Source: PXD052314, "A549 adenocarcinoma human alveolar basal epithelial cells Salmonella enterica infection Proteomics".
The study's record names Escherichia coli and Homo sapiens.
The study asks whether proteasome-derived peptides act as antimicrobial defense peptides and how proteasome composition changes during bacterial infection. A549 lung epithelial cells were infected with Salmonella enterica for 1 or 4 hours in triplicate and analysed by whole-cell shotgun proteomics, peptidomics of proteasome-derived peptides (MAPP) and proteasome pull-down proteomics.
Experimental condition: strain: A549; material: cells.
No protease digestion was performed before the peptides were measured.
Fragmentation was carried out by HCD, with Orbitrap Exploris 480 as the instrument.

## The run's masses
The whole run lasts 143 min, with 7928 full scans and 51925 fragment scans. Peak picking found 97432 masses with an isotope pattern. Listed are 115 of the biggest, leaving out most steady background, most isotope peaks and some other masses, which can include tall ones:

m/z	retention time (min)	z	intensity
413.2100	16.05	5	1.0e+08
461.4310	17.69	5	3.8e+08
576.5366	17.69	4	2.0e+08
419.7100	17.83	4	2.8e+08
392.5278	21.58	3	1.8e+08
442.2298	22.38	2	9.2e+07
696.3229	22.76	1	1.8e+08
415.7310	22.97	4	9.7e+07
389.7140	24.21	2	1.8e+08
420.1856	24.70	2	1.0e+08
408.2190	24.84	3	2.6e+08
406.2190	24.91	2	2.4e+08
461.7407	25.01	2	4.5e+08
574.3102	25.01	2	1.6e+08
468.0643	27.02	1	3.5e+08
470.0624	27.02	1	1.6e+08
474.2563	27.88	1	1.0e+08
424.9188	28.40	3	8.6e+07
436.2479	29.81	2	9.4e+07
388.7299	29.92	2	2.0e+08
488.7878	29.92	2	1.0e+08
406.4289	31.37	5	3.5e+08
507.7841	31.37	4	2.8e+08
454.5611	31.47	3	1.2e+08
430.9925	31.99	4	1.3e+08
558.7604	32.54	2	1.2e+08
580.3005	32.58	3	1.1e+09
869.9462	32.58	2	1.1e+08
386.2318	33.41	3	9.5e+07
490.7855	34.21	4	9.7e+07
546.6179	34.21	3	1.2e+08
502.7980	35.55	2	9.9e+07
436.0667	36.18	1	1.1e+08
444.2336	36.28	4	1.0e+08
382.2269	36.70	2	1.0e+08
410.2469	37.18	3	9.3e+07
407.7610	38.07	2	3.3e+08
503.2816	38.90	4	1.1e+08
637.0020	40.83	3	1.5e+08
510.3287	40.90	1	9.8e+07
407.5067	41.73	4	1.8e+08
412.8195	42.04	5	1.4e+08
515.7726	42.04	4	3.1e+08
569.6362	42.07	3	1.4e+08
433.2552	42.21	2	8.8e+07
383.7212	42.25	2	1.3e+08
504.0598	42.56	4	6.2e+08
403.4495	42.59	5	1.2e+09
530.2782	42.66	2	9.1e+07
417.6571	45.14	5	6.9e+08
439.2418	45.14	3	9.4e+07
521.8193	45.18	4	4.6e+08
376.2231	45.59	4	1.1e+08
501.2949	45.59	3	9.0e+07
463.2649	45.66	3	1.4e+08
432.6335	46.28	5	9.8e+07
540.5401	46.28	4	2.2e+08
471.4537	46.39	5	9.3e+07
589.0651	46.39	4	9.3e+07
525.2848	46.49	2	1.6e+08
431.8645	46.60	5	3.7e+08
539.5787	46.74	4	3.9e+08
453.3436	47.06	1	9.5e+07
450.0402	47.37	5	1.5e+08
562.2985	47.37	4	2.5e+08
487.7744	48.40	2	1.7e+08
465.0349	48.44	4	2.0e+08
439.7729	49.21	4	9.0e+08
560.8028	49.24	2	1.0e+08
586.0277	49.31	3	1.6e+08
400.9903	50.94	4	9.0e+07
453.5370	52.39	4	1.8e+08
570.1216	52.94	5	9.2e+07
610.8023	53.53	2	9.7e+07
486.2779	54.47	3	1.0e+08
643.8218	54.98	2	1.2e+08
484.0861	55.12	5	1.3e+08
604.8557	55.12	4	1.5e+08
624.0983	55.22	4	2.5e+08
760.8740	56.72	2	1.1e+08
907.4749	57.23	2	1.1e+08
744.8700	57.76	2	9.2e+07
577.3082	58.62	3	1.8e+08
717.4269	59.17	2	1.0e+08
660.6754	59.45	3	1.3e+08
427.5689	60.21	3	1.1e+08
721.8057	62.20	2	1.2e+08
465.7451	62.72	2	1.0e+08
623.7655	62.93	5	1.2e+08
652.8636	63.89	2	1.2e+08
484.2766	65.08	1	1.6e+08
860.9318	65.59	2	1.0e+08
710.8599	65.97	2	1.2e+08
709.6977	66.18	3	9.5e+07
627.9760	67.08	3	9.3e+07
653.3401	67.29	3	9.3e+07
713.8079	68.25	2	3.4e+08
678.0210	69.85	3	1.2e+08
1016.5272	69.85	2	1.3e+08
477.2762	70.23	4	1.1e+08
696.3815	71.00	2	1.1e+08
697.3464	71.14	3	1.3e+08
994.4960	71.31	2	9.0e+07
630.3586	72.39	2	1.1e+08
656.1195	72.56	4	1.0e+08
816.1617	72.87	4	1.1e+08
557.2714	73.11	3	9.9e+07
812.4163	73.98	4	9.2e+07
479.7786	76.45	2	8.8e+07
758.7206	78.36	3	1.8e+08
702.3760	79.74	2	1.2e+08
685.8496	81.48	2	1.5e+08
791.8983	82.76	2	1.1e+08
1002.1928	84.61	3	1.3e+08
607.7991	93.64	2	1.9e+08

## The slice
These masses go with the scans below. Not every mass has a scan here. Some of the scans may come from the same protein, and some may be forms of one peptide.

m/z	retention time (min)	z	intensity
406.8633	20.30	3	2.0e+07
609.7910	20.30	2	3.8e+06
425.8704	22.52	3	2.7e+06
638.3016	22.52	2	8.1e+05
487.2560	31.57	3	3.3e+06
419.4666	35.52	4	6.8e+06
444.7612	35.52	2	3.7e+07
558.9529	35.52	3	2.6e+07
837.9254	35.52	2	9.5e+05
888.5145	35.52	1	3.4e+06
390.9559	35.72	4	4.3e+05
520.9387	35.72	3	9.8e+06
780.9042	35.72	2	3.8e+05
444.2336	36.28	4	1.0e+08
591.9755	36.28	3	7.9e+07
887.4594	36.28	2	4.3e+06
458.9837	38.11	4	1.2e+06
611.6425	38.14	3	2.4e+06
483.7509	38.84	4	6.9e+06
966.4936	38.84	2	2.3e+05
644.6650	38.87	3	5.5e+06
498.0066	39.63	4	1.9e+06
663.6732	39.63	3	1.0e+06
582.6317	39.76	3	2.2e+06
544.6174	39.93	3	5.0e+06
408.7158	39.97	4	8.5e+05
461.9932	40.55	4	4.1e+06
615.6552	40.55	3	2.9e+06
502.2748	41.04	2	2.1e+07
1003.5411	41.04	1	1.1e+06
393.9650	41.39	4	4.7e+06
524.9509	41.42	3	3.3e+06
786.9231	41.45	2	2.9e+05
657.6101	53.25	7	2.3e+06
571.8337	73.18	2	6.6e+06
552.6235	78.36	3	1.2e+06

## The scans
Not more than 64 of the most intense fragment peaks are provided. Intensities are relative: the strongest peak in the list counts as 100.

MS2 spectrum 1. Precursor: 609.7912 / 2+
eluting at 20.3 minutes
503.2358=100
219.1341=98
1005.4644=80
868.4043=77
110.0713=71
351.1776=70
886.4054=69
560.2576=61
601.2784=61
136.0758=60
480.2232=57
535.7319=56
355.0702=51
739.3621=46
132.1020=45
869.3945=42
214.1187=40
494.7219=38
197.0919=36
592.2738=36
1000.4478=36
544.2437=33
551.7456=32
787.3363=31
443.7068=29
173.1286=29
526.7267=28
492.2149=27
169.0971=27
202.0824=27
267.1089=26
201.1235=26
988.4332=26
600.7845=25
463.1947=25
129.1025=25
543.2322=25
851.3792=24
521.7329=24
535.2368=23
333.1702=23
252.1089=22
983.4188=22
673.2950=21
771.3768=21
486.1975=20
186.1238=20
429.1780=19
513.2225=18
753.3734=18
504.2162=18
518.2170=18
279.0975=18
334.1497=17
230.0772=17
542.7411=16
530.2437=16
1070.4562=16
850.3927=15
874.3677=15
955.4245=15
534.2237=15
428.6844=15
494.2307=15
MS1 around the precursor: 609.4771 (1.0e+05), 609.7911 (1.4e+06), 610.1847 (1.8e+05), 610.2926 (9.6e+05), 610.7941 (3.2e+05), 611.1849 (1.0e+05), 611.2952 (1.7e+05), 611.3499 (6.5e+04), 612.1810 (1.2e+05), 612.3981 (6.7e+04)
Ranking:
* VNHEKYDNSL (99%)
Explained peaks: 110.07 H immonium | 132.10 y1+ | 136.08 Y immonium | 186.12 a2+ | 197.09 b2-NH3+ | 201.12 y2-H2O+ | 202.08 int. NS | 214.12 b2+ | 219.13 y2+ | 230.08 int. DN | 252.11 int. NH | 267.11 int. HE | 279.10 int. YD | 334.15 b3-NH3+ | 351.18 b3+ | 443.71 b7++ | 463.19 b4-NH3+ | 480.22 b4+ | 492.21 b8-NH3++ | 494.23 y8-H2O++ | 494.72 y8-NH3++ | 503.24 y8++ | 535.24 b9-H2O++ | 535.73 b9-NH3++ | 544.24 b9++ | 551.75 y9-NH3++ | 560.26 y9++ | 600.78 precursor-H2O++ | 601.28 precursor-NH3++ | 739.36 y6+ | 753.37 b6-H2O+ | 771.38 b6+ | 850.39 y7-H2O+ | 851.38 y7-NH3+ | 868.40 y7+ | 886.41 b7+ | 983.42 b8-NH3+ | 988.43 y8-NH3+ | 1000.45 b8+ | 1005.46 y8+ | 1070.46 b9-NH3+

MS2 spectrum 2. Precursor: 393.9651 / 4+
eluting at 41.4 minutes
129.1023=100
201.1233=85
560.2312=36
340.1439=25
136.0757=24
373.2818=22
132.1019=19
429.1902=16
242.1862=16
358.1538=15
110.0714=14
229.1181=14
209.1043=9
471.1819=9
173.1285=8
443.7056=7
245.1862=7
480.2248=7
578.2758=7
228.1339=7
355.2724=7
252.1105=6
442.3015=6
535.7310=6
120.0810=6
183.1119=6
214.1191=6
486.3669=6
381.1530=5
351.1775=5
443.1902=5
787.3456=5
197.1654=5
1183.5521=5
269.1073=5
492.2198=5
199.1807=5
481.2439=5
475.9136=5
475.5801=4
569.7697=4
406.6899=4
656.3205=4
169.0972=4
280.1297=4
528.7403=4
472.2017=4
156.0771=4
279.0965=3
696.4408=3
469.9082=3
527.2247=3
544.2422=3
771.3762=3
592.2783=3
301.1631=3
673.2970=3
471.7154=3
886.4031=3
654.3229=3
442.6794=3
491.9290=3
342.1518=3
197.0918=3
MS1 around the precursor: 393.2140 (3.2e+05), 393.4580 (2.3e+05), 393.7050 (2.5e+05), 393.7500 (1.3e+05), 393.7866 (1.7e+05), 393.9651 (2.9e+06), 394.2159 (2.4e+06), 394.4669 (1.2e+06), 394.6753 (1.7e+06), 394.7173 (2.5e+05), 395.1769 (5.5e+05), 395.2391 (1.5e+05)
Relative to scan 1, the neutral mass is about 354.26 Da heavier. The peaks in common include that scan's b2+, b3+, b4+, b6+, b7+, b7++, b9++ and y1+.
Ranking:
* VNHEKYDNSLKII (99%)
Explained peaks: 110.07 H immonium | 132.10 y1+ | 136.08 Y immonium | 197.09 b2-NH3+ | 214.12 b2+ | 245.19 y2+ | 351.18 b3+ | 355.27 y3-H2O+ | 373.28 y3+ | 381.15 int. NHE | 442.30 int. SLKI | 443.71 b7++ | 480.22 b4+ | 486.37 y4+ | 491.93 y12+++ | 492.22 b8-NH3++ | 535.73 b9-NH3++ | 544.24 b9++ | 592.28 b10-NH3++ | 656.32 b11-NH3++ | 771.38 b6+ | 886.40 b7+ | 1183.55 b10-NH3+

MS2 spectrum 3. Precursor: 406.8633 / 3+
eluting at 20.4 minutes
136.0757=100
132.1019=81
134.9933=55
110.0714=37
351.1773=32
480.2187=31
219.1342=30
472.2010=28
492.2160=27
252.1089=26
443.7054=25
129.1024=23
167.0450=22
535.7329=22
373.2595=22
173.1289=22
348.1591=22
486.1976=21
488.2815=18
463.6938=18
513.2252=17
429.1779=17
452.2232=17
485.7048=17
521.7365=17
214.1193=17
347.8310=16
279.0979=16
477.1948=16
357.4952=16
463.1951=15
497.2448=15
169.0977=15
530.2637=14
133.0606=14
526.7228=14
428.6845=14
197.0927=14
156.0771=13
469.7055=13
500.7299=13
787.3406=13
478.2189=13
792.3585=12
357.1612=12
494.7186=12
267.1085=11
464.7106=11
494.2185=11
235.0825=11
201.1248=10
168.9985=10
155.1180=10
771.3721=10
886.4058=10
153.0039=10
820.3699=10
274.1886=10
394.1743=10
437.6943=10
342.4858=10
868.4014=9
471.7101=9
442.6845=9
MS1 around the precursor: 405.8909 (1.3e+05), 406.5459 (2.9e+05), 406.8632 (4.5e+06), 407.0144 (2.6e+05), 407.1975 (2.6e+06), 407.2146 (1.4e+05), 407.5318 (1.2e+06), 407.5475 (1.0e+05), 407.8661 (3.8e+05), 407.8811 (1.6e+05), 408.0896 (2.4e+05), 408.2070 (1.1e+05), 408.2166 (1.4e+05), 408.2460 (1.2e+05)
Same neutral mass as scan 1, at another charge and at about the same time. Recurring here: scan 1's b3+, b4+, b6+, b7+, b7++, y1+, y2+ and y7+.
Ranking:
* VNHEKYDNSL (99%)
Explained peaks: 110.07 H immonium | 132.10 y1+ | 136.08 Y immonium | 197.09 b2-NH3+ | 201.12 y2-H2O+ | 214.12 b2+ | 219.13 y2+ | 252.11 int. NH | 267.11 int. HE | 279.10 int. YD | 351.18 b3+ | 443.71 b7++ | 452.22 a4+ | 463.20 b4-NH3+ | 480.22 b4+ | 492.22 b8-NH3++ | 494.72 y8-NH3++ | 500.73 b8++ | 535.73 b9-NH3++ | 771.37 b6+ | 868.40 y7+ | 886.41 b7+

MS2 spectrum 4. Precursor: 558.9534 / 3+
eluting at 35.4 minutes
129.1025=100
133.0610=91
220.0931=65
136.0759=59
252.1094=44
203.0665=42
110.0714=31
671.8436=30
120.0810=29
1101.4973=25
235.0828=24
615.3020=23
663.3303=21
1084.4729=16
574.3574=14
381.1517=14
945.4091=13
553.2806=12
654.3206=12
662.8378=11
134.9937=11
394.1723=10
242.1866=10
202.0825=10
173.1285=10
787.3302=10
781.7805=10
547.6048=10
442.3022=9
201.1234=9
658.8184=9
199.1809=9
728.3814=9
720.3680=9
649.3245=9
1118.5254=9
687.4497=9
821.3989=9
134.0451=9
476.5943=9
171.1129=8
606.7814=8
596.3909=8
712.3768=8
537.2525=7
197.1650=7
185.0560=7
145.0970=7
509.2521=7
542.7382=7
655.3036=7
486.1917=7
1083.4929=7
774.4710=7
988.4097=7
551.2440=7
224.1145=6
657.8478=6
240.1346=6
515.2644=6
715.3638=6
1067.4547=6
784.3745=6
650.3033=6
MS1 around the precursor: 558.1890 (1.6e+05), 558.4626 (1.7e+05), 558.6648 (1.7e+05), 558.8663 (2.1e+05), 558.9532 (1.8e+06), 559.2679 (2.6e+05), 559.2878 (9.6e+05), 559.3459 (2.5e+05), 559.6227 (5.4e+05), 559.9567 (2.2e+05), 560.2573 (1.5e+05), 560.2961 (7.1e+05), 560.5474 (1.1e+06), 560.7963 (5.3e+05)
Ranking:
* NHEKYDNSLKIISN (99%)
Explained peaks: 110.07 H immonium | 133.06 y1+ | 136.08 Y immonium | 173.13 int. SL-CO | 201.12 int. SL | 202.08 y2-H2O+ | 203.07 y2-NH3+ | 220.09 y2+ | 224.11 a2+ | 235.08 b2-NH3+ | 242.19 int. LK | 252.11 b2+ | 381.15 b3+ | 394.17 b6++ | 442.30 int. SLKI | 486.19 b8-NH3++ | 509.25 b4+ | 542.74 b9-NH3++ | 551.24 b9++ | 553.28 precursor-NH3+++ | 574.36 y5+ | 606.78 b10-NH3++ | 615.30 b10++ | 662.84 b11-H2O++ | 663.33 b11-NH3++ | 671.84 b11++ | 687.45 y6+ | 712.38 y12++ | 728.38 b12++ | 774.47 y7+ | 787.33 b6+ | 988.41 b8+ | 1083.49 b9-H2O+ | 1084.47 b9-NH3+ | 1101.50 b9+

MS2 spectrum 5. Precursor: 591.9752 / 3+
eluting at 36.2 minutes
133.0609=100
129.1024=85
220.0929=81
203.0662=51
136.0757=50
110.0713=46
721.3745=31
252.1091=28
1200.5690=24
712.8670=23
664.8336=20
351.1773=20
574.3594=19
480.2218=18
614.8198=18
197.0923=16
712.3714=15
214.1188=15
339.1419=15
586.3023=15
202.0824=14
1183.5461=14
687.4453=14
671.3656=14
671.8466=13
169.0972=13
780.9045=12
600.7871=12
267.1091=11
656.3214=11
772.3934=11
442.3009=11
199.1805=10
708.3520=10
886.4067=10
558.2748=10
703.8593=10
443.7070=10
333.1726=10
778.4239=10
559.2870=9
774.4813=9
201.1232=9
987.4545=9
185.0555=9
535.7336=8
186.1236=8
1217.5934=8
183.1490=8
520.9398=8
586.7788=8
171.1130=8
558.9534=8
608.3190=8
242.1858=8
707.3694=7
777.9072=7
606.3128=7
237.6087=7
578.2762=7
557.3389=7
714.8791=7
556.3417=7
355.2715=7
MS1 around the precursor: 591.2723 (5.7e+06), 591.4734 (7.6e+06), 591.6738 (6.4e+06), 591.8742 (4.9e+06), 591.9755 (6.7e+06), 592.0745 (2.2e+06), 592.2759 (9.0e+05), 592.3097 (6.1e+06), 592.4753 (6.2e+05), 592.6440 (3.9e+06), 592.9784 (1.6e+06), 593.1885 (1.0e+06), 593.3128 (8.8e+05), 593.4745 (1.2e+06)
Against scan 4, this peptide measures about 99.07 Da heavier. Recurring here: scan 4's y1+, y2+, y5+, y6+, y7+ and y12++. Moved by the same mass, divided by the ion's charge: scan 4's b2+ to 351.18 (b3+ here), b3+ to 480.22 (b4+ here), b4+ to 608.32 (b5+ here), b6+ to 886.41 (b7+ here), b6++ to 443.71 (b7++ here).
Ranking:
* VNHEKYDNSLKIISN (99%)
Explained peaks: 110.07 H immonium | 133.06 y1+ | 136.08 Y immonium | 186.12 a2+ | 197.09 b2-NH3+ | 201.12 int. SL | 202.08 y2-H2O+ | 203.07 y2-NH3+ | 214.12 b2+ | 220.09 y2+ | 242.19 int. LK | 252.11 int. NH | 267.11 int. HE | 333.17 y3+ | 351.18 b3+ | 355.27 int. LKI | 442.30 int. SLKI | 443.71 b7++ | 480.22 b4+ | 520.94 y13+++ | 535.73 b9-NH3++ | 556.34 y5-H2O+ | 558.95 y14+++ | 559.29 y14+++ M+1 | 574.36 y5+ | 586.30 precursor-NH3+++ | 600.79 b10++ | 608.32 b5+ | 656.32 b11-NH3++ | 664.83 b11++ | 687.45 y6+ | 703.86 y12-NH3++ | 712.37 y12++ | 712.87 b12-NH3++ | 721.37 b12++ | 772.39 y13-NH3++ | 774.48 y7+ | 777.91 b13++ | 780.90 y13++ | 886.41 b7+ | 1183.55 b10-NH3+ | 1200.57 b10+

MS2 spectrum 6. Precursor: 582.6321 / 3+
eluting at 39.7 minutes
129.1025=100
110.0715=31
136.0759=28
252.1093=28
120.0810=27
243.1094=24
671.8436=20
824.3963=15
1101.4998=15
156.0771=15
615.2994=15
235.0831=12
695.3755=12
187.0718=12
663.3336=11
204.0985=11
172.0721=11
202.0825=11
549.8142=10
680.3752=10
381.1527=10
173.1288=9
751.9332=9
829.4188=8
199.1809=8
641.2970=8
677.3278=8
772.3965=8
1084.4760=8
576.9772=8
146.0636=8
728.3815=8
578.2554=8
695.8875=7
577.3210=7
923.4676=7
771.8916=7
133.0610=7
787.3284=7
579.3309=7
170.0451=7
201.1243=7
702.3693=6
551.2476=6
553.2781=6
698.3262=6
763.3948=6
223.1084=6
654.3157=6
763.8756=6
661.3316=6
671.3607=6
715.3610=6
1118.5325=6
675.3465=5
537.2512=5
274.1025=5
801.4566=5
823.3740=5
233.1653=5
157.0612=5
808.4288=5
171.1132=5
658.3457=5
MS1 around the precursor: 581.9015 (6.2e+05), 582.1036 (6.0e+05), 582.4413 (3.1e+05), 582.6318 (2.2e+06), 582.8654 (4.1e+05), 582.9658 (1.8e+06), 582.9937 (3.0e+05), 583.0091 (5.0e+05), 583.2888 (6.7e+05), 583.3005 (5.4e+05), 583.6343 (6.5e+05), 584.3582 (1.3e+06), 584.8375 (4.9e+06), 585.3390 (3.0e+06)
Compared with scan 4, this peptide measures about 71.04 Da heavier. Shared peaks include that scan's b2+, b3+, b6+, b9+, b9++, b10++, b11++ and b12++. Shifted by that mass: scan 4's y1+ to 204.10 (y2+ here).
Ranking:
* NHEKYDNSLKIISNA (99%)
Explained peaks: 110.07 H immonium | 136.08 Y immonium | 187.07 y2-NH3+ | 204.10 y2+ | 235.08 b2-NH3+ | 252.11 b2+ | 274.10 y3-NH3+ | 381.15 b3+ | 551.25 b9++ | 615.30 b10++ | 663.33 b11-NH3++ | 671.84 b11++ | 728.38 b12++ | 763.39 b13-NH3++ | 771.89 b13++ | 772.40 b13++ M+1 | 787.33 b6+ | 1084.48 b9-NH3+ | 1101.50 b9+

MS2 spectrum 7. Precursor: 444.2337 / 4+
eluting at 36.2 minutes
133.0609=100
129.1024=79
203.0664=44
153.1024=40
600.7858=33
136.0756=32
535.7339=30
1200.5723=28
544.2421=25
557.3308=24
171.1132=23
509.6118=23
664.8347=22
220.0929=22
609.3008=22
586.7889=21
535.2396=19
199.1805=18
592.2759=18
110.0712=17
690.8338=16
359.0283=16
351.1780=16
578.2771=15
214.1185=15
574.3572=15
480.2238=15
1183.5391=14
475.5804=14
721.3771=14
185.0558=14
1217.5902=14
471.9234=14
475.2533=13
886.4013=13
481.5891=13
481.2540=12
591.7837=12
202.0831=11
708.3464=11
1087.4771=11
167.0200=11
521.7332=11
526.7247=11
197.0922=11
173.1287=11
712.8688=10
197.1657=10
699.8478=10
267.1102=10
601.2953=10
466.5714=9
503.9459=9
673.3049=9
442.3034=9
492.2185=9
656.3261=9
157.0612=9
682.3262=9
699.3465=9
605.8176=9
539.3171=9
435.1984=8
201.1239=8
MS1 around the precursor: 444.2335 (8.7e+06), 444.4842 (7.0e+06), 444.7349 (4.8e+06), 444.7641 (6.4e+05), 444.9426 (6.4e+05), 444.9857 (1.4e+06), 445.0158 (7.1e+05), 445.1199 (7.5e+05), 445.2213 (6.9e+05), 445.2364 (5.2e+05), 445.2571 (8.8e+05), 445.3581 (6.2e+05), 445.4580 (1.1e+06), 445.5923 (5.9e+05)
The same neutral mass as scan 5, at another charge and at about the same time. Shared peaks include scan 5's b7+, b10+, b10++, b11++, b12++, y1+, y2+ and y5+.
Ranking:
* VNHEKYDNSLKIISN (99%)
Explained peaks: 110.07 H immonium | 133.06 y1+ | 136.08 Y immonium | 173.13 int. SL-CO | 197.09 b2-NH3+ | 201.12 int. SL | 202.08 y2-H2O+ | 203.07 y2-NH3+ | 214.12 b2+ | 220.09 y2+ | 267.11 int. HE | 351.18 b3+ | 435.20 b7-NH3++ | 442.30 int. SLKI | 475.25 y12+++ | 480.22 b4+ | 481.25 b12+++ | 481.59 b12+++ M+1 | 492.22 b8-NH3++ | 535.24 b9-H2O++ | 535.73 b9-NH3++ | 544.24 b9++ | 557.33 y5-NH3+ | 574.36 y5+ | 591.78 b10-H2O++ | 592.28 b10-NH3++ | 600.79 b10++ | 656.33 b11-NH3++ | 664.83 b11++ | 712.87 b12-NH3++ | 721.38 b12++ | 886.40 b7+ | 1087.48 b9+ | 1183.54 b10-NH3+ | 1200.57 b10+

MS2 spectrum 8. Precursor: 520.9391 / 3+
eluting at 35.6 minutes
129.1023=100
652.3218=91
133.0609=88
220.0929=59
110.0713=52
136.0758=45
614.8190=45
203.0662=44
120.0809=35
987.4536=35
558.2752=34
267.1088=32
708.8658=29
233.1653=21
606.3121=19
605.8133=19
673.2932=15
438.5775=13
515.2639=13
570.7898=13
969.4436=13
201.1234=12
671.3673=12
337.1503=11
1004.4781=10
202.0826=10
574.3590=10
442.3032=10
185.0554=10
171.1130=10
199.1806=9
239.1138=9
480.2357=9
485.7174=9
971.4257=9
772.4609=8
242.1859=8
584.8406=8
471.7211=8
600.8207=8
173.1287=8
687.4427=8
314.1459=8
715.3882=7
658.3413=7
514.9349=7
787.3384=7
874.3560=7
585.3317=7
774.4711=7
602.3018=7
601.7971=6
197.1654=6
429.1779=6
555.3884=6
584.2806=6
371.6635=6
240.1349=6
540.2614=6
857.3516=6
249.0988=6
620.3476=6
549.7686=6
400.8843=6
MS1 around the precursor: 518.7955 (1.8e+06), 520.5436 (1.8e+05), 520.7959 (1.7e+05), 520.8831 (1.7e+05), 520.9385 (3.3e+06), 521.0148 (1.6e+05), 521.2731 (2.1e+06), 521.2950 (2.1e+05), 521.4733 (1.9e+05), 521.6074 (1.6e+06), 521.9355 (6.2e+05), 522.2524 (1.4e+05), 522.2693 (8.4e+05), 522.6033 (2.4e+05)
Against scan 4, this peptide measures about 114.04 Da lighter. Recurring here: that scan's y1+, y2+, y5+, y6+ and y7+. Shifted by that mass, divided by the ion's charge: that scan's b3+ to 267.11 (b2+ here), b6+ to 673.29 (b5+ here), b6++ to 337.15 (b5++ here), b9+ to 987.45 (b8+ here), b11++ to 614.82 (b10++ here).
Ranking:
* HEKYDNSLKIISN (99%)
Explained peaks: 110.07 H immonium | 133.06 y1+ | 136.08 Y immonium | 173.13 int. SL-CO | 201.12 int. SL | 202.08 y2-H2O+ | 203.07 y2-NH3+ | 220.09 y2+ | 239.11 a2+ | 242.19 int. LK | 249.10 b2-H2O+ | 267.11 b2+ | 337.15 b5++ | 429.18 b7-NH3++ | 442.30 int. SLKI | 485.72 b8-NH3++ | 514.93 precursor-H2O+++ | 515.26 precursor-NH3+++ | 540.26 b4-H2O+ | 549.77 b9-NH3++ | 574.36 y5+ | 605.81 b10-H2O++ | 606.31 b10-NH3++ | 614.82 b10++ | 671.37 b11++ | 673.29 b5+ | 687.44 y6+ | 774.47 y7+ | 787.34 b6+ | 857.35 b7-NH3+ | 969.44 b8-H2O+ | 987.45 b8+

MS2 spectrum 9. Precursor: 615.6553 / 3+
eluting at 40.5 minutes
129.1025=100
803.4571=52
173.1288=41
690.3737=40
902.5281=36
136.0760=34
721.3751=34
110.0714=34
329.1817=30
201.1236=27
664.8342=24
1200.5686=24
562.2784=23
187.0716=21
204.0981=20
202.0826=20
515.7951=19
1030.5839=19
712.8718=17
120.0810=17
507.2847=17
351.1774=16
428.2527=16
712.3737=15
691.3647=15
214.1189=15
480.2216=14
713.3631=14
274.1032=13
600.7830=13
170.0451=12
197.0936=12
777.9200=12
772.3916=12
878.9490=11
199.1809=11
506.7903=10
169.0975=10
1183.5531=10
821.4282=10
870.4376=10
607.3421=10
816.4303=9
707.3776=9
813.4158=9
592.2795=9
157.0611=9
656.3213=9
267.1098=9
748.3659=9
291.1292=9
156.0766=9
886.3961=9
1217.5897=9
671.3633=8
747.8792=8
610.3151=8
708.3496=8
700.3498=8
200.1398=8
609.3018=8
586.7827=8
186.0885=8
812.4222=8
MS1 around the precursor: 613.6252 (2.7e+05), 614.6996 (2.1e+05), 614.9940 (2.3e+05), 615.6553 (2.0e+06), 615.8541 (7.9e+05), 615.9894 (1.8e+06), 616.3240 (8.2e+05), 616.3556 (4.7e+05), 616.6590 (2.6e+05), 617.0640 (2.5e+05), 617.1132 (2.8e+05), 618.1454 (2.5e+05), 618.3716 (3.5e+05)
Against scan 7, this peptide measures about 71.04 Da heavier. The peaks in common include that scan's b2+, b3+, b4+, b7+, b10+, b10++, b11++ and b12++. Shifted by that mass: scan 7's y1+ to 204.10 (y2+ here), y2+ to 291.13 (y3+ here).
Ranking:
* VNHEKYDNSLKIISNA (99%)
Explained peaks: 110.07 H immonium | 136.08 Y immonium | 186.09 y2-H2O+ | 187.07 y2-NH3+ | 197.09 b2-NH3+ | 204.10 y2+ | 214.12 b2+ | 274.10 y3-NH3+ | 291.13 y3+ | 351.18 b3+ | 480.22 b4+ | 592.28 b10-NH3++ | 600.78 b10++ | 610.32 y11-H2O++ | 656.32 b11-NH3++ | 664.83 b11++ | 712.37 b12-H2O++ | 712.87 b12-NH3++ | 721.38 b12++ | 747.88 y13++ | 777.92 b13++ | 812.42 b14-H2O++ | 816.43 y14++ | 821.43 b14++ | 886.40 b7+ | 1183.55 b10-NH3+ | 1200.57 b10+
Likely also present: SLQVLKNARAM, charge 2, m/z 615.85; its peaks: 201.12 b2+ | 329.18 b3+ | 428.25 b4+ | 562.28 y5+ | 690.37 y6+ | 803.46 y7+ | 902.53 y8+ | 1030.58 y9+

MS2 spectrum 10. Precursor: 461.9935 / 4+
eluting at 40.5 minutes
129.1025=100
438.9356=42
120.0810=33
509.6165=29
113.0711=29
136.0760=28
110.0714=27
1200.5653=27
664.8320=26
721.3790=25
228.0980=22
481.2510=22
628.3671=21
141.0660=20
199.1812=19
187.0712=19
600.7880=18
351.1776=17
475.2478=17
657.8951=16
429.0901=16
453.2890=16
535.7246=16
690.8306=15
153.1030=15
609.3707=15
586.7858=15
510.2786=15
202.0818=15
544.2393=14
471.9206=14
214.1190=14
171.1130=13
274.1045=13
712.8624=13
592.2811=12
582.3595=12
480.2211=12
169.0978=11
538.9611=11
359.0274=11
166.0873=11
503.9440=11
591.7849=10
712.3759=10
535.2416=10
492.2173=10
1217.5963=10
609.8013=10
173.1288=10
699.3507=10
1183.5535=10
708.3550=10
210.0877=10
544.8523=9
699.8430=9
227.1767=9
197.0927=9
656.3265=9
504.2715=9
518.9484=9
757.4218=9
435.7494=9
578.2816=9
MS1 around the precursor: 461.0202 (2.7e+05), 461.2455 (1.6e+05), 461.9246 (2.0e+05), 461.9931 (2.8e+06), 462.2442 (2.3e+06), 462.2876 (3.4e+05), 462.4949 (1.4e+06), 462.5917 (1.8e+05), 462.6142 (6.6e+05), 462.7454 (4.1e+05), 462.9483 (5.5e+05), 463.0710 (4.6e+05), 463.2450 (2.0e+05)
The same neutral mass as scan 9, in a different charge state and at about the same time. Shared peaks include scan 9's b2+, b3+, b4+, b10+, b10++, b11++ and b12++.
Ranking:
* VNHEKYDNSLKIISNA (99%)
Explained peaks: 110.07 H immonium | 136.08 Y immonium | 187.07 y2-NH3+ | 197.09 b2-NH3+ | 214.12 b2+ | 274.10 y3-NH3+ | 351.18 b3+ | 480.22 b4+ | 481.25 b12+++ | 492.22 b8-NH3++ | 518.95 b13+++ | 535.24 b9-H2O++ | 535.72 b9-NH3++ | 544.24 b9++ | 591.78 b10-H2O++ | 592.28 b10-H2O++ M+1 | 600.79 b10++ | 628.37 y6-NH3+ | 656.33 b11-NH3++ | 664.83 b11++ | 712.38 b12-H2O++ | 712.86 b12-NH3++ | 721.38 b12++ | 1200.57 b10+

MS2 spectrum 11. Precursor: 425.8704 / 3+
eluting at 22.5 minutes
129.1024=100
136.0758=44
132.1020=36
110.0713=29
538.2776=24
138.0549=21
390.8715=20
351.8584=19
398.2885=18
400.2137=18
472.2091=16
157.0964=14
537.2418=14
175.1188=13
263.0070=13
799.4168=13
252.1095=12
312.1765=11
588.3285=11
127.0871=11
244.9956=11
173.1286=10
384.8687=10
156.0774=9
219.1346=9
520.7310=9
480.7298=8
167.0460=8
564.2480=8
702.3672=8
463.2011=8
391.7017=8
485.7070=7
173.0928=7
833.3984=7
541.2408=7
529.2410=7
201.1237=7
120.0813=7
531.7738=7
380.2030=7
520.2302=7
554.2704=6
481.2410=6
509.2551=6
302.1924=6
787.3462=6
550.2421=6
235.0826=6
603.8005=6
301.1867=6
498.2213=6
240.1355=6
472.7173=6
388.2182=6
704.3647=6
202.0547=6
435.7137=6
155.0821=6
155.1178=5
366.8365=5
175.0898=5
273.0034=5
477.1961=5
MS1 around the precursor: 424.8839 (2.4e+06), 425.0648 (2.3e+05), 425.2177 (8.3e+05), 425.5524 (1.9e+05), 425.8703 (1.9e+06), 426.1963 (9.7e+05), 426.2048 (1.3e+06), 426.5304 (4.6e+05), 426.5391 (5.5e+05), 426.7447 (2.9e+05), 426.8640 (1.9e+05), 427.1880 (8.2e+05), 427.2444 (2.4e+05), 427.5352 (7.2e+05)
Compared with scan 3, this peptide measures about 57.02 Da heavier. Recurring here: scan 3's y1+ and y2+. Shifted by that mass, divided by the ion's charge: scan 3's b4+ to 537.24 (b5+ here), b7++ to 472.21 (b8++ here), b8++ to 529.24 (b9++ here).
Ranking:
* GVNHEKYDNSL (99%)
Explained peaks: 110.07 H immonium | 129.10 a2+ | 132.10 y1+ | 136.08 Y immonium | 157.10 b2+ | 201.12 y2-H2O+ | 219.13 y2+ | 472.21 b8++ | 520.23 b9-H2O++ | 520.73 b9-NH3++ | 529.24 b9++ | 537.24 b5+ | 564.25 b10-NH3++

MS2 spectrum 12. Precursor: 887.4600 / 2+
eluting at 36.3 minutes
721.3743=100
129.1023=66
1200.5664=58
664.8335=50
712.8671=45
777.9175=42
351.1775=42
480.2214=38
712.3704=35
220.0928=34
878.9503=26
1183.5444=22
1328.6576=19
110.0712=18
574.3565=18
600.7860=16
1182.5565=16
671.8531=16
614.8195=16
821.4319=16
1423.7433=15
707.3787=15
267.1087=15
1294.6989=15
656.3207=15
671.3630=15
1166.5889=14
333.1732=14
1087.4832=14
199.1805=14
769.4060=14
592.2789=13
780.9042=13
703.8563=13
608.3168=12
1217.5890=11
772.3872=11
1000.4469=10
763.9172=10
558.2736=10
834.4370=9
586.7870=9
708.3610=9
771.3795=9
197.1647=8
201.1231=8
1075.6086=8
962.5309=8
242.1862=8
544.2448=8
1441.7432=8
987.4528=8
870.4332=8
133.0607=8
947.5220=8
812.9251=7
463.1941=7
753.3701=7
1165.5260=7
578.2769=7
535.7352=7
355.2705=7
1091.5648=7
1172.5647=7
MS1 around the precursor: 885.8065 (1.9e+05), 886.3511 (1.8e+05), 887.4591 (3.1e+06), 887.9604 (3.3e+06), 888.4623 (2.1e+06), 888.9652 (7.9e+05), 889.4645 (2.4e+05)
Same neutral mass as scan 7, at another charge and at about the same time. Recurring here: that scan's b9++, b10+, b10++, b11++, b12++, y1+, y2+ and y5+.
Ranking:
* VNHEKYDNSLKIISN (99%)
Explained peaks: 110.07 H immonium | 133.06 y1+ | 201.12 int. SL | 220.09 y2+ | 242.19 int. LK | 267.11 int. HE | 333.17 y3+ | 351.18 b3+ | 355.27 int. LKI | 463.19 b4-NH3+ | 480.22 b4+ | 535.74 b9-NH3++ | 544.24 b9++ | 574.36 y5+ | 600.79 b10++ | 608.32 b5+ | 656.32 b11-NH3++ | 664.83 b11++ | 703.86 y12-NH3++ | 712.37 y12++ | 712.87 b12-NH3++ | 721.37 b12++ | 753.37 b6-H2O+ | 769.41 b13-NH3++ | 771.38 b6+ | 772.39 y13-NH3++ | 777.92 b13++ | 780.90 y13++ | 812.93 b14-NH3++ | 821.43 b14++ | 878.95 precursor-NH3++ | 1000.45 b8+ | 1087.48 b9+ | 1172.56 a10+ | 1182.56 b10-H2O+ | 1183.54 b10-NH3+ | 1200.57 b10+ | 1294.70 y11+ | 1328.66 b11+ | 1423.74 y12+ | 1441.74 b12+

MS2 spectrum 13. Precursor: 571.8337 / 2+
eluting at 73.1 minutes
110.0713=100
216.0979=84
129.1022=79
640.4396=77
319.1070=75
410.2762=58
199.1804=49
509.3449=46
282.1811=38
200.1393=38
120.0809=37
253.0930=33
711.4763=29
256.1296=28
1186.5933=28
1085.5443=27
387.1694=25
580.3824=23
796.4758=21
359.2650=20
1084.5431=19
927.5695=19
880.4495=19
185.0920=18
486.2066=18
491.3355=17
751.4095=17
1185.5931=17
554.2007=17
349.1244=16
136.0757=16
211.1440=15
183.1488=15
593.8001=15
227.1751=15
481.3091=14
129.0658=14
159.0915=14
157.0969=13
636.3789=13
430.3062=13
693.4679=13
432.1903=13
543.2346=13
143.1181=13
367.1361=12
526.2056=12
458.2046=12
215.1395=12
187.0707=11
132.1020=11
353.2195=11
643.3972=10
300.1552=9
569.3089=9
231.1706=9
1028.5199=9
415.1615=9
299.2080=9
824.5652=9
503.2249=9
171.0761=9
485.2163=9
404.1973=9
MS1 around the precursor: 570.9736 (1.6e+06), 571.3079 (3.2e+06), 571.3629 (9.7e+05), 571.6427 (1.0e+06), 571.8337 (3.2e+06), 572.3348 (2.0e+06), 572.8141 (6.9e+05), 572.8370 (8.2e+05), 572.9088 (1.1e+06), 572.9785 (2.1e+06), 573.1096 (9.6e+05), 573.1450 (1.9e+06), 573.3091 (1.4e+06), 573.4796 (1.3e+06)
Ranking:
* TNCLAPLAKVI (99%)
Explained peaks: 132.10 y1+ | 216.10 b2+ | 231.17 y2+ | 282.18 int. LAP | 299.21 int. AKV | 319.11 b3+ | 353.22 int. APLA | 359.27 y3+ | 404.20 a4+ | 410.28 int. PLAK | 415.16 b4-NH3+ | 430.31 y4+ | 432.19 b4+ | 485.22 b5-H2O+ | 486.21 b5-NH3+ | 503.22 b5+ | 509.34 int. PLAKV | 640.44 y6+ | 711.48 y7+ | 824.57 y8+ | 927.57 y9+
Likely also present: LLEGITGFEDSVRKF, charge 3, m/z 570.97; its peaks: 227.18 b2+ | 636.38 y5+ | 751.41 y6+ | 880.45 y7+ | 1084.54 y9+ | 1185.59 y10+

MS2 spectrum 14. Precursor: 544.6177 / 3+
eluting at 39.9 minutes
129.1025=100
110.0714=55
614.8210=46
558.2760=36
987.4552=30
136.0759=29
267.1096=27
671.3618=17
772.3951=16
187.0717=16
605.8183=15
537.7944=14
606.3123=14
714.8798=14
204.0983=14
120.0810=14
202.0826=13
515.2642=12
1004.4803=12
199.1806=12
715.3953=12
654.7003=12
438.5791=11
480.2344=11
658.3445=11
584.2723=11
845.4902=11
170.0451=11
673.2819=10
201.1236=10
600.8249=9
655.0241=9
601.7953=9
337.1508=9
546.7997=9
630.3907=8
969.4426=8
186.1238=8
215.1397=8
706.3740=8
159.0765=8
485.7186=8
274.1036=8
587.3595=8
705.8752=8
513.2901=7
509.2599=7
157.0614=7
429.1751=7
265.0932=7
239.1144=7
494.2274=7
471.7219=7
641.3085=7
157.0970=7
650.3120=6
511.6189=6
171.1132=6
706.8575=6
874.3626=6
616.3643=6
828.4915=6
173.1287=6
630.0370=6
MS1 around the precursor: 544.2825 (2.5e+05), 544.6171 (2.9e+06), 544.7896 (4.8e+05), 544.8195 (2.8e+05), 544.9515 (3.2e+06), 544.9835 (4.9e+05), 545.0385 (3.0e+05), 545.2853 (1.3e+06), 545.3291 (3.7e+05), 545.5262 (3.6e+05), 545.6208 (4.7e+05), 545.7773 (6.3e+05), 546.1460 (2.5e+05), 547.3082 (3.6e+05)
Against scan 8, the neutral mass is about 71.04 Da heavier. Shared peaks include scan 8's b2+, b5++, b8+, b10++ and b11++. Shifted by that mass: scan 8's y1+ to 204.10 (y2+ here).
Ranking:
* HEKYDNSLKIISNA (99%)
Explained peaks: 110.07 H immonium | 136.08 Y immonium | 173.13 int. SL-CO | 187.07 y2-NH3+ | 201.12 int. SL | 202.08 int. NS | 204.10 y2+ | 239.11 a2+ | 267.11 b2+ | 274.10 y3-NH3+ | 337.15 b5++ | 429.18 b7-NH3++ | 485.72 b8-NH3++ | 494.23 b8++ | 537.79 y10++ | 605.82 b10-H2O++ | 606.31 b10-NH3++ | 614.82 b10++ | 671.36 b11++ | 705.88 b12-H2O++ | 706.37 b12-H2O++ M+1 | 714.88 b12++ | 828.49 y8-NH3+ | 874.36 b7+ | 969.44 b8-H2O+ | 987.46 b8+

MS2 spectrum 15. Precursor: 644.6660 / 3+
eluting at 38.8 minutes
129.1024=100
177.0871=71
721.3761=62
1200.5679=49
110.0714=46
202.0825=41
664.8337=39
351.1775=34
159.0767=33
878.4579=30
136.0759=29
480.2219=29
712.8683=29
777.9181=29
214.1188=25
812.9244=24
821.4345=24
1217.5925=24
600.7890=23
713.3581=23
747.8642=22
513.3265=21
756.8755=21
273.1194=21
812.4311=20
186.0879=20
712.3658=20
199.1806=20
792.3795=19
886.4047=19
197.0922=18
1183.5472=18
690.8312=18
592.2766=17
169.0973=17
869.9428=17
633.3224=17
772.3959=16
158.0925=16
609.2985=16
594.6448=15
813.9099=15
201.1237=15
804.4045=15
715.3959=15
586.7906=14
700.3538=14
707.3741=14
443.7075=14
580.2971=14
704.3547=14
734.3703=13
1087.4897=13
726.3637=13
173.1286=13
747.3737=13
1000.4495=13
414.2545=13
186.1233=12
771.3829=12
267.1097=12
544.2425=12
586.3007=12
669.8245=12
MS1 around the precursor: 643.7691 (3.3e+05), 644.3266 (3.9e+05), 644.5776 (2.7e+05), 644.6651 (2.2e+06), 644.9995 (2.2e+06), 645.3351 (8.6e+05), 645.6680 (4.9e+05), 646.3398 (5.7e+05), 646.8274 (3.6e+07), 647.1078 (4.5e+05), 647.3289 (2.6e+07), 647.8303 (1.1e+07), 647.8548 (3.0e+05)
Relative to scan 10, this peptide measures about 87.03 Da heavier. Recurring here: that scan's b2+, b3+, b4+, b9++, b10+, b10++, b11++ and b12++.
Ranking:
* VNHEKYDNSLKIISNAS (99%)
Explained peaks: 110.07 H immonium | 136.08 Y immonium | 158.09 int. NA-CO | 159.08 y2-H2O+ | 173.13 int. SL-CO | 177.09 y2+ | 186.09 int. NA | 186.12 a2+ | 197.09 b2-NH3+ | 201.12 int. SL | 202.08 int. NS | 214.12 b2+ | 267.11 int. HE | 273.12 y3-H2O+ | 351.18 b3+ | 414.25 y8-H2O++ | 443.71 b7++ | 480.22 b4+ | 544.24 b9++ | 592.28 b10-NH3++ | 600.79 b10++ | 664.83 b11++ | 712.37 b12-H2O++ | 712.87 b12-NH3++ | 715.40 y7-NH3+ | 721.38 b12++ | 771.38 b6+ | 777.92 b13++ | 812.43 b14-H2O++ | 812.92 b14-NH3++ | 821.43 b14++ | 869.94 b15-NH3++ | 878.46 b15++ | 886.40 b7+ | 1000.45 b8+ | 1087.49 b9+ | 1183.55 b10-NH3+ | 1200.57 b10+

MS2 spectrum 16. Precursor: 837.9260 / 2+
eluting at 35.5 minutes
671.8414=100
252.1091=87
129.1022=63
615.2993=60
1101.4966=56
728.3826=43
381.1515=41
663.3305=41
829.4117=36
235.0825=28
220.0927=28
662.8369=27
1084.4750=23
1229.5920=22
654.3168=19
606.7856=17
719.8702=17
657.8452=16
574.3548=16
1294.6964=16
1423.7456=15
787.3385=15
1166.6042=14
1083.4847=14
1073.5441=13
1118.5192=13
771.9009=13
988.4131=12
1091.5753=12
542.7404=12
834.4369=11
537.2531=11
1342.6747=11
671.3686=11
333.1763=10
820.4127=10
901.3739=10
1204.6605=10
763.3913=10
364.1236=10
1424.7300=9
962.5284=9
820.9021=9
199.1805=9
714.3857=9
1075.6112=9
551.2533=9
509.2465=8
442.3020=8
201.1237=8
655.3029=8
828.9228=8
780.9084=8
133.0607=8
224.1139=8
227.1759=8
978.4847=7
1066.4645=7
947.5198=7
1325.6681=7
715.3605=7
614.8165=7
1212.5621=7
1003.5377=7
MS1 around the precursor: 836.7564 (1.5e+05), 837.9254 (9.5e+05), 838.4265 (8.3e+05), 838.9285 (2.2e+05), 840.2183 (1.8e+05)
Same neutral mass as scan 4, in a different charge state and at about the same time. The peaks in common include that scan's b9+, b9++, b10++, b11++, b12++, y1+, y2+ and y5+.
Ranking:
* NHEKYDNSLKIISN (99%)
Explained peaks: 133.06 y1+ | 199.18 int. II-CO | 201.12 int. SL | 220.09 y2+ | 224.11 a2+ | 227.18 int. II | 235.08 b2-NH3+ | 252.11 b2+ | 333.18 y3+ | 364.12 b3-NH3+ | 381.15 b3+ | 442.30 int. SLKI | 509.25 b4+ | 542.74 b9-NH3++ | 551.25 b9++ | 574.35 y5+ | 606.79 b10-NH3++ | 615.30 b10++ | 662.84 b11-H2O++ | 663.33 b11-NH3++ | 671.84 b11++ | 719.87 b12-NH3++ | 728.38 b12++ | 763.39 b13-NH3++ | 771.90 b13++ | 780.91 y13++ | 787.34 b6+ | 828.92 precursor-H2O++ | 829.41 precursor-NH3++ | 901.37 b7+ | 988.41 b8+ | 1003.54 y9+ | 1083.48 b9-H2O+ | 1084.48 b9-NH3+ | 1101.50 b9+ | 1166.60 y10+ | 1212.56 b10-NH3+ | 1229.59 b10+ | 1294.70 y11+ | 1342.67 b11+ | 1423.75 y12+

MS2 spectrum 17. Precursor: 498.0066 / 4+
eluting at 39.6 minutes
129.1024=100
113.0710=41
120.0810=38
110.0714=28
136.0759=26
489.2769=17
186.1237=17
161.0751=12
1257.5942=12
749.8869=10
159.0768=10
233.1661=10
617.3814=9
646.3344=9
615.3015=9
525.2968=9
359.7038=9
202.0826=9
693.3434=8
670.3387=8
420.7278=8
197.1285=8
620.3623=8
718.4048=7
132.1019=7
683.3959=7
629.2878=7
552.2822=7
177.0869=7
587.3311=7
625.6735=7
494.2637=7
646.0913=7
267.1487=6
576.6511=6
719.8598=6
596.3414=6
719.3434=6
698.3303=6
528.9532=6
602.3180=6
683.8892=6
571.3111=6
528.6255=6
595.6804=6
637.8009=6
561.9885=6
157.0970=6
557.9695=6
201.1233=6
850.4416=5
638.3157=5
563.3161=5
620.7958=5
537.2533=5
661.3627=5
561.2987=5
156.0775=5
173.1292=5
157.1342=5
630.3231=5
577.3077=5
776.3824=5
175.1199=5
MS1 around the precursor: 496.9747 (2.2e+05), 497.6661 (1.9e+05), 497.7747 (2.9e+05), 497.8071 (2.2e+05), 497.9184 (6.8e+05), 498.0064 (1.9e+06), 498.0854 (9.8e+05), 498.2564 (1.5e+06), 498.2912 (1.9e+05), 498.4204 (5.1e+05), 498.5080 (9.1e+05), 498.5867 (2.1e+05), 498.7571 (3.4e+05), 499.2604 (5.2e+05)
Compared with scan 15, this peptide measures about 57.02 Da heavier. Shared peaks include scan 15's y2+. Moved by the same mass, divided by the ion's charge: that scan's b10+ to 1257.59 (b11+ here), b11++ to 693.34 (b12++ here), b12++ to 749.89 (b13++ here).
Ranking:
* GVNHEKYDNSLKIISNAS (90%)
Explained peaks: 110.07 H immonium | 129.10 a2+ | 136.08 Y immonium | 157.10 b2+ | 159.08 y2-H2O+ | 177.09 y2+ | 693.34 b12++ | 749.89 b13++ | 1257.59 b11+

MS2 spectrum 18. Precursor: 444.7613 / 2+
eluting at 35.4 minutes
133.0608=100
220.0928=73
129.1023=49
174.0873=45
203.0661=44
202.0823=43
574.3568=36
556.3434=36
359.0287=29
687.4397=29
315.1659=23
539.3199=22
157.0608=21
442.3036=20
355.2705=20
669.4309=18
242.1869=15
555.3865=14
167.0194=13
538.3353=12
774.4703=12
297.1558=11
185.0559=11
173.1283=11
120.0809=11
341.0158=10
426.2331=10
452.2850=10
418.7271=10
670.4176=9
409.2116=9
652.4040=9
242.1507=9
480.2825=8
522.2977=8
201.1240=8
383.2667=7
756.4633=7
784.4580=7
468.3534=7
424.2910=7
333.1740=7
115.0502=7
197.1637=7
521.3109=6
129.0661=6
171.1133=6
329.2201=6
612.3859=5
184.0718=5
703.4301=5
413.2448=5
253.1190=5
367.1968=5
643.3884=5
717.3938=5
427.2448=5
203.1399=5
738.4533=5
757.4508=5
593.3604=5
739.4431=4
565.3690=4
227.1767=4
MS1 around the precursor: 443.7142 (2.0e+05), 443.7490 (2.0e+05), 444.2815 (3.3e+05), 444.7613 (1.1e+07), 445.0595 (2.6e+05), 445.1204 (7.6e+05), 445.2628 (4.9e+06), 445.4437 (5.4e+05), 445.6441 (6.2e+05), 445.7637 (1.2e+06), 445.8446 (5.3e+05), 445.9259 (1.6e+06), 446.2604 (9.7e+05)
Compared with scan 8, this peptide measures about 672.29 Da lighter. Recurring here: scan 8's y1+, y2+, y5+, y6+ and y7+. Moved by the same mass: scan 8's b8+ to 315.17 (b3+ here).
Ranking:
* NSLKIISN (99%)
Explained peaks: 115.05 y1-H2O+ | 133.06 y1+ | 173.13 int. SL-CO | 174.09 a2+ | 184.07 b2-H2O+ | 185.06 b2-NH3+ | 201.12 int. SL | 202.08 b2+ | 203.07 y2-NH3+ | 220.09 y2+ | 227.18 int. II | 242.19 int. LK | 297.16 b3-H2O+ | 315.17 b3+ | 329.22 int. SLK | 333.17 y3+ | 355.27 int. LKI | 426.23 b4-NH3+ | 442.30 int. SLKI | 468.35 int. LKII | 538.34 b5-H2O+ | 539.32 b5-NH3+ | 556.34 b5+ | 574.36 y5+ | 652.40 b6-NH3+ | 669.43 b6+ | 670.42 y6-NH3+ | 687.44 y6+ | 738.45 b7-H2O+ | 756.46 b7+ | 757.45 y7-NH3+ | 774.47 y7+

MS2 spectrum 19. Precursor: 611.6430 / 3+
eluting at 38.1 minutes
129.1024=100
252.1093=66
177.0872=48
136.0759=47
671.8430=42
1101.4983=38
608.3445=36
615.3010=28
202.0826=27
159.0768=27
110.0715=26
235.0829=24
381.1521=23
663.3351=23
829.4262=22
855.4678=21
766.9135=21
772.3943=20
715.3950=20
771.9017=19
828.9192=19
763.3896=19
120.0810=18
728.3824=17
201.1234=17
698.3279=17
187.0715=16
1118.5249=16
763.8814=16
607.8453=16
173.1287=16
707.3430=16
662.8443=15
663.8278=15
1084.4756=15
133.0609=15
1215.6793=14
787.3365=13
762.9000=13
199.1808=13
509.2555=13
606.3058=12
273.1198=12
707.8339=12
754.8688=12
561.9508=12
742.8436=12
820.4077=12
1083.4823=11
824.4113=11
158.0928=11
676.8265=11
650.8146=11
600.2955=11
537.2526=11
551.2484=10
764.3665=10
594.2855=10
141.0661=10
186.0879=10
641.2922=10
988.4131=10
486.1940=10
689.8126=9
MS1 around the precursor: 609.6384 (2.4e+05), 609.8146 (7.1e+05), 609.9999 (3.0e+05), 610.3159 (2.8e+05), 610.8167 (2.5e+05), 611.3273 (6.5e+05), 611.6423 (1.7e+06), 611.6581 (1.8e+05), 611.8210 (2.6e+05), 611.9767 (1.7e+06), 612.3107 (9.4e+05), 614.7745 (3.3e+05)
Against scan 6, the neutral mass is about 87.03 Da heavier. Recurring here: that scan's b3+, b6+, b9+, b9++, b10++, b11++, b12++ and b13++.
Ranking:
* NHEKYDNSLKIISNAS (99%)
Explained peaks: 110.07 H immonium | 136.08 Y immonium | 158.09 int. NA-CO | 159.08 y2-H2O+ | 173.13 int. SL-CO | 177.09 y2+ | 186.09 int. NA | 201.12 int. SL | 202.08 int. NS | 235.08 b2-NH3+ | 252.11 b2+ | 273.12 y3-H2O+ | 381.15 b3+ | 486.19 b8-NH3++ | 551.25 b9++ | 615.30 b10++ | 662.84 y12++ | 663.34 b11-NH3++ | 671.84 b11++ | 715.40 y7-NH3+ | 728.38 b12++ | 762.90 b13-H2O++ | 763.39 b13-NH3++ | 771.90 b13++ | 787.34 b6+ | 820.41 b14-NH3++ | 828.92 b14++ | 829.43 b14++ M+1 | 988.41 b8+ | 1083.48 b9-H2O+ | 1084.48 b9-NH3+ | 1101.50 b9+

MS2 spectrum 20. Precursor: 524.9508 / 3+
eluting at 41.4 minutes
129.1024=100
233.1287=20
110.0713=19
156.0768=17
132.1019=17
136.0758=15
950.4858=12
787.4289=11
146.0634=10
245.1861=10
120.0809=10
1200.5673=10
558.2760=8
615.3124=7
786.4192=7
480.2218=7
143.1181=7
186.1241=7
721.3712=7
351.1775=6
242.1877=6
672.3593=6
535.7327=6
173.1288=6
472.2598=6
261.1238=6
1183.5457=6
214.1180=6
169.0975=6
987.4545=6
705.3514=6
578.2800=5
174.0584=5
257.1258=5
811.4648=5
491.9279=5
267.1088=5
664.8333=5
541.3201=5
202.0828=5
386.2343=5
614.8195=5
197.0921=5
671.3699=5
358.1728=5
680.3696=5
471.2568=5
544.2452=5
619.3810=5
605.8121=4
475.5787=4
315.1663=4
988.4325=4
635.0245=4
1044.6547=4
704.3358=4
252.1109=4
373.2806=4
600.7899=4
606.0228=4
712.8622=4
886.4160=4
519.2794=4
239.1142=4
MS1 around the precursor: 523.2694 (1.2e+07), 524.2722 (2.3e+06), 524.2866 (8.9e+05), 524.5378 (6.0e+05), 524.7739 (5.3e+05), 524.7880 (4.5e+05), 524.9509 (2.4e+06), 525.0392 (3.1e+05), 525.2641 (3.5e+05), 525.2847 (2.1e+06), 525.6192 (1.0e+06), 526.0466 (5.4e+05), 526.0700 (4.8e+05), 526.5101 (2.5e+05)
The same neutral mass as scan 2, in a different charge state and at about the same time. Recurring here: that scan's b3+, b4+, b7+, b9++, y1+, y2+, y3+ and y12+++.
Ranking:
* VNHEKYDNSLKII (99%)
Explained peaks: 110.07 H immonium | 132.10 y1+ | 136.08 Y immonium | 186.12 a2+ | 197.09 b2-NH3+ | 214.12 b2+ | 245.19 y2+ | 315.17 int. NSL | 351.18 b3+ | 373.28 y3+ | 480.22 b4+ | 491.93 y12+++ | 519.28 precursor-NH3+++ | 535.73 b9-NH3++ | 544.25 b9++ | 600.79 b10++ | 664.83 b11++ | 671.37 y11-H2O++ | 680.37 y11++ | 712.86 b12-NH3++ | 721.37 b12++ | 886.42 b7+ | 1183.55 b10-NH3+ | 1200.57 b10+

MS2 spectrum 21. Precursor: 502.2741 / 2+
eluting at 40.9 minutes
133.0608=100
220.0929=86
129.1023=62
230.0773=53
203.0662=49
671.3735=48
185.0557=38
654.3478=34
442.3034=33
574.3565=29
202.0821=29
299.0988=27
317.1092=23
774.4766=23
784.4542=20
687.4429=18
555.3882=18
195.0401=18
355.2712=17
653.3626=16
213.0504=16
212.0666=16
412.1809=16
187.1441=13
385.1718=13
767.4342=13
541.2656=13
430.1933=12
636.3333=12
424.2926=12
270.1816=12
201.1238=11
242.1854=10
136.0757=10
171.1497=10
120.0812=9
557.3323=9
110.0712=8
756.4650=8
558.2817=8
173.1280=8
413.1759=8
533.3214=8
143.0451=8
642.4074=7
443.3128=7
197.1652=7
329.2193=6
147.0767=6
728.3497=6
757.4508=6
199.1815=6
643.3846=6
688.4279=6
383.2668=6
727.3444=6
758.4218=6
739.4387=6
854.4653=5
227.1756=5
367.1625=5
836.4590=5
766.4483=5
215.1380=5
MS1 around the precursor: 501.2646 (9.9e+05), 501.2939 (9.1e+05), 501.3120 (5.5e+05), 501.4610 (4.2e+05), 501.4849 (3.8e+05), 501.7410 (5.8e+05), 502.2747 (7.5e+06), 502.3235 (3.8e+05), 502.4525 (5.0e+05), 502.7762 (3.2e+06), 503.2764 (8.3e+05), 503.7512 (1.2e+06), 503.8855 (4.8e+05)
Compared with scan 18, the neutral mass is about 115.03 Da heavier. The peaks in common include that scan's y1+, y2+, y5+, y6+ and y7+. Moved by the same mass: that scan's b2+ to 317.11 (b3+ here), b3+ to 430.19 (b4+ here), b5+ to 671.37 (b6+ here), b6+ to 784.45 (b7+ here).
Ranking:
* DNSLKIISN (99%)
Explained peaks: 133.06 y1+ | 173.13 int. SL-CO | 199.18 int. II-CO | 201.12 int. SL | 202.08 a2+ | 203.07 y2-NH3+ | 212.07 b2-H2O+ | 213.05 b2-NH3+ | 220.09 y2+ | 227.18 int. II | 230.08 b2+ | 242.19 int. LK | 299.10 b3-H2O+ | 317.11 b3+ | 329.22 int. SLK | 355.27 int. LKI | 412.18 b4-H2O+ | 430.19 b4+ | 442.30 int. SLKI | 541.27 b5-NH3+ | 557.33 y5-NH3+ | 574.36 y5+ | 653.36 b6-H2O+ | 654.35 b6-NH3+ | 671.37 b6+ | 687.44 y6+ | 756.47 y7-H2O+ | 757.45 y7-NH3+ | 766.45 b7-H2O+ | 767.43 b7-NH3+ | 774.48 y7+ | 784.45 b7+ | 854.47 b8-NH3+

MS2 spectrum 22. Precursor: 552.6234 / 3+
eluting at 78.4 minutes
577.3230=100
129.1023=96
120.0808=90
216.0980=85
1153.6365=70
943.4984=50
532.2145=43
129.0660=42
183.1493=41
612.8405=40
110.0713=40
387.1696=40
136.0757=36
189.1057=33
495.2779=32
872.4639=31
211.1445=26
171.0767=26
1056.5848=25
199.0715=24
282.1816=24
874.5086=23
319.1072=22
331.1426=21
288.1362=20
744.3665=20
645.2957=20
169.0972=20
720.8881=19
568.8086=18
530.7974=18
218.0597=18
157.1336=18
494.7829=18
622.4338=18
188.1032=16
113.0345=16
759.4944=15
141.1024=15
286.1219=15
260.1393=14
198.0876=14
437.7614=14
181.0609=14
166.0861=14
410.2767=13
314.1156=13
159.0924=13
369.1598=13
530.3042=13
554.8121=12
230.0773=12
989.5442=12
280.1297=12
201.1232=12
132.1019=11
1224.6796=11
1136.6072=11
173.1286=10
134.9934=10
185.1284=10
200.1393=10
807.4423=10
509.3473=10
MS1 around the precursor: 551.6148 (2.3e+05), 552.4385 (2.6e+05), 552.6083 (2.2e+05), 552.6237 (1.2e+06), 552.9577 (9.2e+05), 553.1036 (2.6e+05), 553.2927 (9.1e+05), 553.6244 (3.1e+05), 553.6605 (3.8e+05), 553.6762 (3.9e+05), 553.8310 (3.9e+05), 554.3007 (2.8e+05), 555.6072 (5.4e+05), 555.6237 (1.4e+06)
Compared with scan 13, the neutral mass is about 513.20 Da heavier. The peaks in common include that scan's b2+ and b3+. Shifted by that mass: that scan's y1+ to 645.30 (y5+ here), y2+ to 744.37 (y6+ here), y3+ to 872.46 (y7+ here), y4+ to 943.50 (y8+ here), y6+ to 1153.64 (y10+ here).
Ranking:
* TNCLAPLAKVIHDNF (99%)
Explained peaks: 110.07 H immonium | 120.08 F immonium | 141.10 int. AP-CO | 157.13 int. LA-CO | 166.09 y1+ | 169.10 int. AP | 183.15 int. PL-CO | 185.13 int. LA | 188.10 a2+ | 198.09 b2-H2O+ | 199.07 b2-NH3+ | 200.14 int. AK | 211.14 int. PL | 216.10 b2+ | 218.06 int. NC | 230.08 int. DN | 280.13 y2+ | 282.18 int. LAP | 288.14 int. CLA | 319.11 b3+ | 331.14 int. NCL | 410.28 int. PLAK | 509.35 int. PLAKV | 532.21 y4+ | 568.81 y10-NH3++ | 577.32 y10++ | 612.84 y11++ | 645.30 y5+ | 720.89 y13++ | 744.37 y6+ | 872.46 y7+ | 943.50 y8+ | 1056.58 y9+ | 1136.61 y10-NH3+ | 1153.64 y10+ | 1224.68 y11+

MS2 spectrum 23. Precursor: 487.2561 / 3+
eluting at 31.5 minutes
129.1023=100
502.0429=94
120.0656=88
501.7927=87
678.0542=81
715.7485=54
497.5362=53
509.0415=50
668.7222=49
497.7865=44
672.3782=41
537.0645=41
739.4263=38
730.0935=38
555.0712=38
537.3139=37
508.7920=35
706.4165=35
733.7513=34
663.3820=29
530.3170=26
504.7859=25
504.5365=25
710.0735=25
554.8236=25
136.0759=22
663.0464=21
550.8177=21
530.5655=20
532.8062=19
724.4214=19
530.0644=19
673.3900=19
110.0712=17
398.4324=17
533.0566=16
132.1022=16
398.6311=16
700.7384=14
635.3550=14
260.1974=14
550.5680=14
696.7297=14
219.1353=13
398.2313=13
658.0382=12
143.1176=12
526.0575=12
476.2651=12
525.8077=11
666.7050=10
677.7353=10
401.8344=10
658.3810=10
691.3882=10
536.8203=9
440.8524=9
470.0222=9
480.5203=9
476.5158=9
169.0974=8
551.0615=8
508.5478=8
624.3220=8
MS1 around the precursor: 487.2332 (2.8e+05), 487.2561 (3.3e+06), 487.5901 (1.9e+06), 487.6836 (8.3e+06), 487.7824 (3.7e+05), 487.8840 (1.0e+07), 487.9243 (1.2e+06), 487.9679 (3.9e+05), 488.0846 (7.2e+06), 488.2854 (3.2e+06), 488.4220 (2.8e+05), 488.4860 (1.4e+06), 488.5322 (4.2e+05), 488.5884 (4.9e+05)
Ranking:
* VNHEKYDNSLKI (60%)
Explained peaks: 110.07 H immonium | 132.10 y1+ | 136.08 Y immonium | 260.20 y2+

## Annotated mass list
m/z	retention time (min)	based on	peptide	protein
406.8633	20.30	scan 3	VNHEKYDNSL	GAPDH
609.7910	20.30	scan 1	VNHEKYDNSL	GAPDH
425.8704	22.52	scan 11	GVNHEKYDNSL	GAPDH
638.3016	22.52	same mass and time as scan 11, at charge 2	GVNHEKYDNSL	GAPDH
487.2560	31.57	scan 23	VNHEKYDNSLKI (uncertain)	GAPDH, if the peptide is right
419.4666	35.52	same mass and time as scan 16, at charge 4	NHEKYDNSLKIISN	GAPDH
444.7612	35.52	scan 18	NSLKIISN	GAPDH
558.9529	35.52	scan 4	NHEKYDNSLKIISN	GAPDH
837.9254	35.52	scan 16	NHEKYDNSLKIISN	GAPDH
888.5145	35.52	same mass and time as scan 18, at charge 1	NSLKIISN	GAPDH
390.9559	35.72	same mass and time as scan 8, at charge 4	HEKYDNSLKIISN	GAPDH
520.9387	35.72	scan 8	HEKYDNSLKIISN	GAPDH
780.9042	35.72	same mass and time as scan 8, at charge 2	HEKYDNSLKIISN	GAPDH
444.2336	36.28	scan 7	VNHEKYDNSLKIISN	GAPDH
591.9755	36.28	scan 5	VNHEKYDNSLKIISN	GAPDH
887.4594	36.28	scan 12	VNHEKYDNSLKIISN	GAPDH
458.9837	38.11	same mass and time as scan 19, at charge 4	NHEKYDNSLKIISNAS	GAPDH
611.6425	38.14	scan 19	NHEKYDNSLKIISNAS	GAPDH
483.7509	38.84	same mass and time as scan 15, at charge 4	VNHEKYDNSLKIISNAS	GAPDH
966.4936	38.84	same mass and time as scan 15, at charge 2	VNHEKYDNSLKIISNAS	GAPDH
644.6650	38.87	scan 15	VNHEKYDNSLKIISNAS	GAPDH
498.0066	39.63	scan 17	GVNHEKYDNSLKIISNAS	GAPDH
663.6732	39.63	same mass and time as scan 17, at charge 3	GVNHEKYDNSLKIISNAS	GAPDH
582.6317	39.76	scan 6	NHEKYDNSLKIISNA	GAPDH
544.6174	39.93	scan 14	HEKYDNSLKIISNA	GAPDH
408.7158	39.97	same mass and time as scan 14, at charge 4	HEKYDNSLKIISNA	GAPDH
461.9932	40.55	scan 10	VNHEKYDNSLKIISNA	GAPDH
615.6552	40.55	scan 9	VNHEKYDNSLKIISNA	GAPDH
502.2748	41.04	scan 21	DNSLKIISN	GAPDH
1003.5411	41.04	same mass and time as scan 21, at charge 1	DNSLKIISN	GAPDH
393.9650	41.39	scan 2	VNHEKYDNSLKII	GAPDH
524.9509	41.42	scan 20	VNHEKYDNSLKII	GAPDH
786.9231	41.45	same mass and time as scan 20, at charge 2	VNHEKYDNSLKII	GAPDH
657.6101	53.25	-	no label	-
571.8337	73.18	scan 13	TNCLAPLAKVI	GAPDH (or a close relative)
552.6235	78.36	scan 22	TNCLAPLAKVIHDNF	GAPDH

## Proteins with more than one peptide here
- Scans 1, 2, 3, 4, 5, 6, 7, 8, 9, 10, 11, 12, 13, 14, 15, 16, 17, 18, 19, 20, 21 and 22: 16 peptides of Glyceraldehyde-3-phosphate dehydrogenase (GAPDH, P04406). These scans cover residues 134-151 and 154-168 of its 335 residues. 1 of the peptides could also come from a close relative. Scan 23 may belong here too.